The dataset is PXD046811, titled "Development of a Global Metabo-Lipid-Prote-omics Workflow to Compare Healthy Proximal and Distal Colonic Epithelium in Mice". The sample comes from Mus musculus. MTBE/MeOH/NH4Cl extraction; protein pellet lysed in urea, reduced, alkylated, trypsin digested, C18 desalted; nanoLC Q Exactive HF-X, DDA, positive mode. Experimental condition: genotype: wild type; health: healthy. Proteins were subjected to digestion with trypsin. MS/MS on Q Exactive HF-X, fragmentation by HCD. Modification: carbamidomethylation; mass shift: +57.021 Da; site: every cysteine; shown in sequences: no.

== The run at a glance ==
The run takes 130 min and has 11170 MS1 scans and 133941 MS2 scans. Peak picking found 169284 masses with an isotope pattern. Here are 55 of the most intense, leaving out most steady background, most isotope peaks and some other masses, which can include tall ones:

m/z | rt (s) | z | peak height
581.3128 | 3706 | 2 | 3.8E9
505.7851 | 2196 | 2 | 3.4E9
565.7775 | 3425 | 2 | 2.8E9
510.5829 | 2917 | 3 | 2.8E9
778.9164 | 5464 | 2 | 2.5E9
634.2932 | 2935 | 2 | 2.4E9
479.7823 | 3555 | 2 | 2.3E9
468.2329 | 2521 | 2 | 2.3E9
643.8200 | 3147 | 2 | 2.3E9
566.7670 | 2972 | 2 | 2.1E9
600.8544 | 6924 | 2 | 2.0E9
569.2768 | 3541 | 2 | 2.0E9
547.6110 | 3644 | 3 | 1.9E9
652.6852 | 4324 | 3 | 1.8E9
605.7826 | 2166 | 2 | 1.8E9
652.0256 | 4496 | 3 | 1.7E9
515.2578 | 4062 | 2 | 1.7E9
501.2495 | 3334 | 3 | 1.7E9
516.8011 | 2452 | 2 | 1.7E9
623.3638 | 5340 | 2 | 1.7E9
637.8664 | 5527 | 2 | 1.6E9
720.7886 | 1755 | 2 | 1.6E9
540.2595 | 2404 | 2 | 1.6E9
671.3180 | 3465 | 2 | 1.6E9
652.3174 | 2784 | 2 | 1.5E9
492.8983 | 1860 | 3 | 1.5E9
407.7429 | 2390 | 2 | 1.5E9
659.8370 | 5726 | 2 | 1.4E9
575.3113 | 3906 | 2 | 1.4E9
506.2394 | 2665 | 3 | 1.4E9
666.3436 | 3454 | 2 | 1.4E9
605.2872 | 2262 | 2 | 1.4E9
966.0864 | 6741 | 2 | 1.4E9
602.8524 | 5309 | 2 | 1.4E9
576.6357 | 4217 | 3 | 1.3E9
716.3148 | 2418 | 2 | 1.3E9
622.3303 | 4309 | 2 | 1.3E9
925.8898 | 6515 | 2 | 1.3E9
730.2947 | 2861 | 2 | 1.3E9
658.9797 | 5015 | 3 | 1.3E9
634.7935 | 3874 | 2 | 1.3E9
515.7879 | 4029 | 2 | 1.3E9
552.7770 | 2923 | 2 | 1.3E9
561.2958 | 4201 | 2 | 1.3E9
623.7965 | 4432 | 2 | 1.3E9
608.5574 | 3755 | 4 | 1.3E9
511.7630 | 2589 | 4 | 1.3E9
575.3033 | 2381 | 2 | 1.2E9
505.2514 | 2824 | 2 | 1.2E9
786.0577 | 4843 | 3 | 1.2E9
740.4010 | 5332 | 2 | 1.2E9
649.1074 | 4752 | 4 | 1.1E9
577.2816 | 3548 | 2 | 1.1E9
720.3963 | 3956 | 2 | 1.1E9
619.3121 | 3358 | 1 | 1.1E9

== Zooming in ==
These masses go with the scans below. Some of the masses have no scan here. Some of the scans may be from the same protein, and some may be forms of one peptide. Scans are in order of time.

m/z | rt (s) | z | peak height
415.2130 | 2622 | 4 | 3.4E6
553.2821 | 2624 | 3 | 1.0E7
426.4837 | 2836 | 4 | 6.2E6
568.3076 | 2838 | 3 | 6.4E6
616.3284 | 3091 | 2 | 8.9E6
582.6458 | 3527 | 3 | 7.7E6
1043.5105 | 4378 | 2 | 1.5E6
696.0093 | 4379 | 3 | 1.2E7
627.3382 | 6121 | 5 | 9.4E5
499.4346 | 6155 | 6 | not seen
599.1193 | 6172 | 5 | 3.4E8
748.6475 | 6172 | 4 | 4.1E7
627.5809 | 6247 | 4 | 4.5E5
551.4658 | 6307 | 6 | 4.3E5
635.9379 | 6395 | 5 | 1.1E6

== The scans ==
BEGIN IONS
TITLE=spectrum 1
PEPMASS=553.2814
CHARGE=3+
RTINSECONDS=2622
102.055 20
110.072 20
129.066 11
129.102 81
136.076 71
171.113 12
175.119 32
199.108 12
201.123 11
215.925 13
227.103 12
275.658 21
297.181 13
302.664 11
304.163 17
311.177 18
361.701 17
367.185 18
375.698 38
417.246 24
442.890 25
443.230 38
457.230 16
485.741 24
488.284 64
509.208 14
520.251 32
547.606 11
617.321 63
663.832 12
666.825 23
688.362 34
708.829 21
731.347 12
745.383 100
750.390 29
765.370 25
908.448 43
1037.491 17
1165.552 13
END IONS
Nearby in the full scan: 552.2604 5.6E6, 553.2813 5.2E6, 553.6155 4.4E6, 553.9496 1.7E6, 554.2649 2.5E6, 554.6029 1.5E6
Interpretation: KIGGHGAEYGAEALER
Match confidence: firm, 99%
Fragment ions: 175.119 -> y1 | 304.163 -> y2 | 417.246 -> y3 | 488.284 -> y4 | 617.321 -> y5 | 688.362 -> y6 | 745.383 -> y7 | 908.448 -> y8 | 1037.491 -> y9 | 1165.552 -> y11 | 708.829 -> y14++ | 765.370 -> y15++ | 275.658 -> b6++ | 311.177 -> b7++ | 750.390 -> b8 | 375.698 -> b8++ | 457.230 -> b9++ | 485.741 -> b10++ | 302.664 -> b7-NH3++ | 367.185 -> b8-NH3++ | 547.606 -> precursor-NH3+++ | 129.066 -> int(GA) | 171.113 -> int(IG) | 102.055 -> imm. E | 110.072 -> imm. H | 136.076 -> imm. Y

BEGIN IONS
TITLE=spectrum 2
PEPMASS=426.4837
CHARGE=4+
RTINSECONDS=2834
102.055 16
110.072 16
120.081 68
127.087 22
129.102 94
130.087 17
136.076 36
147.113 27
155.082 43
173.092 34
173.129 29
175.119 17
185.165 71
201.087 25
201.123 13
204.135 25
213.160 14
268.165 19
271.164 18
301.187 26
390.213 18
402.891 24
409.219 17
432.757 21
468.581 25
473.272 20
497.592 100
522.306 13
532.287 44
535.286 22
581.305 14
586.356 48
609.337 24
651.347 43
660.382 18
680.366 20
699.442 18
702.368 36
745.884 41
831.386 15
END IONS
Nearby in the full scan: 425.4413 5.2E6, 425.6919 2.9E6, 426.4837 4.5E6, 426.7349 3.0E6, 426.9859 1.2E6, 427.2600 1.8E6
Interpretation: VLSGEDKSNIKAAWGK
Match confidence: firm, 99%
Fragment ions: 147.113 -> y1 | 204.135 -> y2 | 390.213 -> y3 | 532.287 -> y5 | 660.382 -> y6 | 609.337 -> y11++ | 702.368 -> y13++ | 468.581 -> y13+++ | 745.884 -> y14++ | 497.592 -> y14+++ | 535.286 -> y15+++ | 213.160 -> b2 | 129.102 -> y1-H2O | 130.087 -> y1-NH3 | 185.165 -> a2 | 102.055 -> imm. E
Further peaks fit a co-eluting peptide: GPILATPGK (2+, m/z 427.26): 155.082 -> b2 | 268.165 -> b3 | 301.187 -> y3 | 473.272 -> y5 | 586.356 -> y6 | 699.442 -> y7

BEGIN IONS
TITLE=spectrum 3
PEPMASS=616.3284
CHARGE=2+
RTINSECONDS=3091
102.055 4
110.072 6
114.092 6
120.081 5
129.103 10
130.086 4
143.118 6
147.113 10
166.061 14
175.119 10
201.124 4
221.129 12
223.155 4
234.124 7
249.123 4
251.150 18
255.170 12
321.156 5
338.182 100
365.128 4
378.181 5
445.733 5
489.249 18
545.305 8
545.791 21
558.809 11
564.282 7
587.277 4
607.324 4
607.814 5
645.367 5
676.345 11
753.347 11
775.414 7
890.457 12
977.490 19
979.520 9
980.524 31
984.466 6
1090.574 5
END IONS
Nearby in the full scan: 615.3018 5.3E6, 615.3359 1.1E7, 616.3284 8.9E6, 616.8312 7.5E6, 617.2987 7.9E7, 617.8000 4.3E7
Interpretation: [Acetyl]-VLSGEDKSNIK
Match confidence: good, 90%
Fragment ions: 147.113 -> y1 | 890.457 -> y8 | 445.733 -> y8++ | 977.490 -> y9 | 489.249 -> y9++ | 1090.574 -> y10 | 545.791 -> y10++ | 255.170 -> b2 | 129.103 -> y1-H2O | 130.086 -> y1-NH3 | 114.092 -> a1 | 607.324 -> precursor-H2O++ | 607.814 -> precursor-NH3++ | 102.055 -> imm. E

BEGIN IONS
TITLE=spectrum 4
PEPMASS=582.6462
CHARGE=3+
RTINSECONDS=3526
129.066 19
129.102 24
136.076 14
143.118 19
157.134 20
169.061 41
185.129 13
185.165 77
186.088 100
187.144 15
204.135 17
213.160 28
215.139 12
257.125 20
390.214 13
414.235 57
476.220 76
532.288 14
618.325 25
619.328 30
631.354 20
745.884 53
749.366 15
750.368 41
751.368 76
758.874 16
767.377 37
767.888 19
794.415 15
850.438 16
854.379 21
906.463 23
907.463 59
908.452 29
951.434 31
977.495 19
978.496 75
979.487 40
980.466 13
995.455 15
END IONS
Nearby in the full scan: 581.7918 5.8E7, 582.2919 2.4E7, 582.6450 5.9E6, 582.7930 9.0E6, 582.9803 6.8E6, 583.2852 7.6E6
Interpretation: VLSGEDK[Carbamyl]SNIKAAWGK
Match confidence: speculative, 25%
Could also be: VLSGEDKSNIK[Carbamyl]AAWGK - speculative, 10%
The fragments leave the site open.
Fragment ions for the leading candidate: 204.135 -> y2 | 390.214 -> y3 | 532.288 -> y5 | 213.160 -> b2 | 129.102 -> y1-H2O | 758.874 -> y14-NH3++ | 185.165 -> a2

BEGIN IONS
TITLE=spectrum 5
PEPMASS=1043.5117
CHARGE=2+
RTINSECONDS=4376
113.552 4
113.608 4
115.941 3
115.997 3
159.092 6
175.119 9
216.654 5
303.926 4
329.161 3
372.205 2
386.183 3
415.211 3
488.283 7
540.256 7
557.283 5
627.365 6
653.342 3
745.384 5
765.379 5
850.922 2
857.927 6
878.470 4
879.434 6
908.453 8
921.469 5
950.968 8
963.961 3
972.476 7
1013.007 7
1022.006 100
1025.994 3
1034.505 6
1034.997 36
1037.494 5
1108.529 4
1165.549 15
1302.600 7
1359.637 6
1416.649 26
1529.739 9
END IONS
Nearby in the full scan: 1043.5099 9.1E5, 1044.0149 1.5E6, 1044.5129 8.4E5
Compared with scan 1, the neutral mass is about 428.19 Da heavier. Recurring here: scan 1's y1, y4, y7, y8, y9, y11 and y15++.
Interpretation: AAWGK[Carbamyl]IGGHGAEYGAEALER
Match confidence: good, 90%
Fragment ions: 175.119 -> y1 | 488.283 -> y4 | 745.384 -> y7 | 908.453 -> y8 | 1037.494 -> y9 | 1108.529 -> y10 | 1165.549 -> y11 | 1302.600 -> y12 | 1359.637 -> y13 | 1416.649 -> y14 | 1529.739 -> y15 | 765.379 -> y15++ | 850.922 -> y16++ | 879.434 -> y17++ | 972.476 -> y18++ | 329.161 -> b3 | 386.183 -> b4 | 557.283 -> b5 | 921.469 -> b9 | 963.961 -> y18-NH3++ | 540.256 -> b5-NH3 | 653.342 -> b6-NH3 | 1034.505 -> precursor-H2O++ | 1034.997 -> precursor-NH3++ | 415.211 -> int(WGK[Carbamyl]) | 159.092 -> imm. W

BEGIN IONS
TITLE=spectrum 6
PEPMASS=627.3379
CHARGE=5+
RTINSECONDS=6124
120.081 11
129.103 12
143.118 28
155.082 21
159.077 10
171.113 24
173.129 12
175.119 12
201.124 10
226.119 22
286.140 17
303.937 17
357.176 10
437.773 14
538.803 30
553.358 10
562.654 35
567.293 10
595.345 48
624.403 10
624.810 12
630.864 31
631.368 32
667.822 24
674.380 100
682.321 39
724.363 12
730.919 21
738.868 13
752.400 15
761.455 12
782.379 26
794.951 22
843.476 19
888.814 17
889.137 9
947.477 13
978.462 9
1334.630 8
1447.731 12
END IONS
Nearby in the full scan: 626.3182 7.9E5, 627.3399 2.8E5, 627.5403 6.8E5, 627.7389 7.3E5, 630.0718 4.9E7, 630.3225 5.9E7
Interpretation: VADALANAAGHLDDLPGALSALSDLHAHKLR
Match confidence: firm, 99%
Fragment ions: 175.119 -> y1 | 553.358 -> y4 | 761.455 -> y6 | 437.773 -> y7++ | 538.803 -> y9++ | 595.345 -> y10++ | 630.864 -> y11++ | 674.380 -> y12++ | 730.919 -> y13++ | 794.951 -> y15++ | 843.476 -> y16++ | 562.654 -> y16+++ | 171.113 -> b2 | 286.140 -> b3 | 357.176 -> b4 | 1334.630 -> b14 | 667.822 -> b14++ | 1447.731 -> b15 | 724.363 -> b15++ | 143.118 -> a2 | 155.082 -> int(PG) | 159.077 -> int(SA) | 173.129 -> int(LS-CO) | 201.124 -> int(LS) | 226.119 -> int(PGA) | 631.368 -> y11++ iso1

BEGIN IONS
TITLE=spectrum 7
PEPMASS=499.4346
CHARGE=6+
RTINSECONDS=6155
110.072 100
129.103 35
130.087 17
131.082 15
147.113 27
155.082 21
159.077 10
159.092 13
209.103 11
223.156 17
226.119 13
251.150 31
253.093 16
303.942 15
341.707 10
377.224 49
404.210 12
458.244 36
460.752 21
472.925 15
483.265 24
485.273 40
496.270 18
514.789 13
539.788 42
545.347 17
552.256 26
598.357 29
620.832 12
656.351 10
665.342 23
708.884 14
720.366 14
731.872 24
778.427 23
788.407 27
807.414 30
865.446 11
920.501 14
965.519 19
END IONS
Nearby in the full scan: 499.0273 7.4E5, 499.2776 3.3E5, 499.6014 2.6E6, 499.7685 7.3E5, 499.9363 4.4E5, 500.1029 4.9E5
Interpretation: KVADALANAAGHLDDLPGALSALSDLHAHK
Match confidence: good, 90%
Fragment ions: 147.113 -> y1 | 807.414 -> y7 | 404.210 -> y7++ | 920.501 -> y8 | 460.752 -> y8++ | 496.270 -> y9++ | 539.788 -> y10++ | 708.884 -> y14++ | 472.925 -> y14+++ | 485.273 -> b5 | 598.357 -> b6 | 731.872 -> b15++ | 788.407 -> b16++ | 865.446 -> b18++ | 129.103 -> y1-H2O | 130.087 -> y1-NH3 | 131.082 -> int(SA-CO) | 155.082 -> int(PG) | 159.077 -> int(SA) | 209.103 -> int(HA) | 223.156 -> int(HL-CO) | 226.119 -> int(PGA) | 251.150 -> int(HL) | 110.072 -> imm. H

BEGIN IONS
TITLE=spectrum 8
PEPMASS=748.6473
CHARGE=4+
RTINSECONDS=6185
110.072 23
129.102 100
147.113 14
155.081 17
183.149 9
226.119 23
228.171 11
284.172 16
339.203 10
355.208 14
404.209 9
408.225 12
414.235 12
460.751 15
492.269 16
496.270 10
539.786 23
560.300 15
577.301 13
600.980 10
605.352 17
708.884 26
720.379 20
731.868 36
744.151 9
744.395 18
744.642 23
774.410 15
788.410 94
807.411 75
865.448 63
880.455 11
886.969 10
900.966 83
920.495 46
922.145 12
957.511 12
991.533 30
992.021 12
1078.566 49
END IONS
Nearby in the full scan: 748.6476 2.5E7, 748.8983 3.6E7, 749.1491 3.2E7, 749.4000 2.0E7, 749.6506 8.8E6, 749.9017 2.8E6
The same neutral mass as scan 7, in a different charge state and at about the same time. Shared peaks include scan 7's y1, y7, y7++, y8, y8++, y9++, y10++ and y14++.
Interpretation: KVADALANAAGHLDDLPGALSALSDLHAHK
Match confidence: firm, 99%
Fragment ions: 147.113 -> y1 | 284.172 -> y2 | 355.208 -> y3 | 492.269 -> y4 | 605.352 -> y5 | 720.379 -> y6 | 807.411 -> y7 | 404.209 -> y7++ | 920.495 -> y8 | 460.751 -> y8++ | 991.533 -> y9 | 496.270 -> y9++ | 1078.566 -> y10 | 539.786 -> y10++ | 708.884 -> y14++ | 880.455 -> y17++ | 922.145 -> y28+++ | 228.171 -> b2 | 414.235 -> b4 | 560.300 -> b12++ | 731.868 -> b15++ | 788.410 -> b16++ | 865.448 -> b18++ | 577.301 -> b18+++ | 900.966 -> b19++ | 600.980 -> b19+++ | 957.511 -> b20++ | 129.102 -> y1-H2O | 992.021 -> b21-H2O++ | 744.151 -> precursor-H2O++++ | 744.395 -> precursor-NH3++++ | 155.081 -> int(PG) | 226.119 -> int(PGA) | 339.203 -> int(LPGA) | 110.072 -> imm. H | 744.642 -> precursor-NH3++++ iso1

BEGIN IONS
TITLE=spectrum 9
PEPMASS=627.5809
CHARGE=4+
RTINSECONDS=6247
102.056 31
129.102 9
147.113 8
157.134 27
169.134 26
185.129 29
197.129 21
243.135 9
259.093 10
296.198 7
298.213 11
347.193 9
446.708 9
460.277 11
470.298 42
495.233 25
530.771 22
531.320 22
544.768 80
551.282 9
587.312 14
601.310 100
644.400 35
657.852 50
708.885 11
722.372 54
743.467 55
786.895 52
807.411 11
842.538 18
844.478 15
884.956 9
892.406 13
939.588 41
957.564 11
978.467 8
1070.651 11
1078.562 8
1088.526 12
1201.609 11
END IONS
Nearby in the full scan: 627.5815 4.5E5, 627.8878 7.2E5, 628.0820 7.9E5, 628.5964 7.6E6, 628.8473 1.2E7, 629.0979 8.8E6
Compared with scan 8, this peptide measures about 484.27 Da lighter. Recurring here: that scan's y1, y7, y10 and y14++.
Interpretation: LANAAGHLDDLPGALSALSDLHAHK
Match confidence: good, 90%
Fragment ions: 147.113 -> y1 | 807.411 -> y7 | 1078.562 -> y10 | 708.885 -> y14++ | 587.312 -> y17+++ | 185.129 -> b2 | 978.467 -> b10 | 129.102 -> y1-H2O | 157.134 -> a2

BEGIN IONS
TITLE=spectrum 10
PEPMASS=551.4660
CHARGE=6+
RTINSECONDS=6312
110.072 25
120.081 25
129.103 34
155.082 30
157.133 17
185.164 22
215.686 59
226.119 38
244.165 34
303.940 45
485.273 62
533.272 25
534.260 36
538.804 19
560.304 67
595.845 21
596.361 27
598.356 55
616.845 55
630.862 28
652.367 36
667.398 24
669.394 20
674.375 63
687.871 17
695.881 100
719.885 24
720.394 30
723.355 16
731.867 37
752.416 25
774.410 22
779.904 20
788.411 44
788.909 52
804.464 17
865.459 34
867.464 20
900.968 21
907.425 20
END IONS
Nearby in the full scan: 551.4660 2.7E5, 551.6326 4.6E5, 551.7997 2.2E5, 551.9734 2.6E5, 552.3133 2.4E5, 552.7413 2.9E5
Interpretation: KVADALANAAGHLDDLPGALSALSDLHAHK[Carbamyl]LR
Match confidence: tentative, 40%
Fragment ions: 596.361 -> y4 | 667.398 -> y5 | 804.464 -> y6 | 652.367 -> y11++ | 695.881 -> y12++ | 752.416 -> y13++ | 485.273 -> b5 | 598.356 -> b6 | 669.394 -> b7 | 560.304 -> b12++ | 616.845 -> b13++ | 731.867 -> b15++ | 788.411 -> b16++ | 865.459 -> b18++ | 900.968 -> b19++ | 723.355 -> b15-NH3++ | 779.904 -> b16-NH3++ | 155.082 -> int(PG) | 226.119 -> int(PGA) | 110.072 -> imm. H | 788.909 -> b16++ iso1

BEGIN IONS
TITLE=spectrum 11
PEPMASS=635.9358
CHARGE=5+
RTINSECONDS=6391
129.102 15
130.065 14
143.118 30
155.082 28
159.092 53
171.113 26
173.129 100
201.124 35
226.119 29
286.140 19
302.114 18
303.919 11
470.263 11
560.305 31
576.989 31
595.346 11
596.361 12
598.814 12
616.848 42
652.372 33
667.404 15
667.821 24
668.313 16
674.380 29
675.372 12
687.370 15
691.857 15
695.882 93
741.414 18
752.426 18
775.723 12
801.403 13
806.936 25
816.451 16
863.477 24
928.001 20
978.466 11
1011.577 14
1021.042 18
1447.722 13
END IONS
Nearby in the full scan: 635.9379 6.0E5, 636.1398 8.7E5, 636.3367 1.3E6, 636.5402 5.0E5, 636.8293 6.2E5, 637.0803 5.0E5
Interpretation: VADALANAAGHLDDLPGALSALSDLHAHK[Carbamyl]LR
Match confidence: tentative, 40%
Fragment ions: 596.361 -> y4 | 667.404 -> y5 | 560.305 -> y9++ | 616.848 -> y10++ | 652.372 -> y11++ | 695.882 -> y12++ | 752.426 -> y13++ | 816.451 -> y15++ | 576.989 -> y16+++ | 171.113 -> b2 | 286.140 -> b3 | 470.263 -> b5 | 667.821 -> b14++ | 1447.722 -> b15 | 801.403 -> b17++ | 687.370 -> y12-NH3++ | 143.118 -> a2 | 155.082 -> int(PG) | 173.129 -> int(LS-CO) | 201.124 -> int(LS) | 226.119 -> int(PGA)

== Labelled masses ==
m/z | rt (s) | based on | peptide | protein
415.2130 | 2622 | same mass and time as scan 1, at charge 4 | KIGGHGAEYGAEALER | Hba (or a close relative)
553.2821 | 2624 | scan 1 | KIGGHGAEYGAEALER | Hba (or a close relative)
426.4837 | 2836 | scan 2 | VLSGEDKSNIKAAWGK | Hba (or a close relative)
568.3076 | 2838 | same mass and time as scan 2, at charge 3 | VLSGEDKSNIKAAWGK | Hba (or a close relative)
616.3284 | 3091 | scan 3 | [Acetyl]-VLSGEDKSNIK | Hba (or a close relative)
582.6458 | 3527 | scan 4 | VLSGEDK[Carbamyl]SNIKAAWGK (only a guess) | Hba (or a close relative), if the peptide is right
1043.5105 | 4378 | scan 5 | AAWGK[Carbamyl]IGGHGAEYGAEALER | Hba (or a close relative)
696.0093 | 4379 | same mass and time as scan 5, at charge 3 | AAWGK[Carbamyl]IGGHGAEYGAEALER | Hba (or a close relative)
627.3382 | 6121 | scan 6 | VADALANAAGHLDDLPGALSALSDLHAHKLR | a variant or close relative of Hba
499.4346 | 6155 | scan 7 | KVADALANAAGHLDDLPGALSALSDLHAHK | a variant or close relative of Hba
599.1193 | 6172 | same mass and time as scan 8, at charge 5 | KVADALANAAGHLDDLPGALSALSDLHAHK | a variant or close relative of Hba
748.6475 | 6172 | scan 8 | KVADALANAAGHLDDLPGALSALSDLHAHK | a variant or close relative of Hba
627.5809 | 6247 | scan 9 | LANAAGHLDDLPGALSALSDLHAHK | a variant or close relative of Hba
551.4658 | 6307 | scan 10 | KVADALANAAGHLDDLPGALSALSDLHAHK[Carbamyl]LR (only a guess) | a variant or close relative of Hba, if the peptide is right
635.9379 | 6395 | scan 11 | VADALANAAGHLDDLPGALSALSDLHAHK[Carbamyl]LR (only a guess) | a variant or close relative of Hba, if the peptide is right

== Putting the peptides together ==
- Scans 1, 2, 3, 5, 6, 7, 8 and 9: 7 peptides of Hemoglobin subunit alpha (Hba, P01942) or of its close relatives. Scans 4, 10 and 11 may belong here too.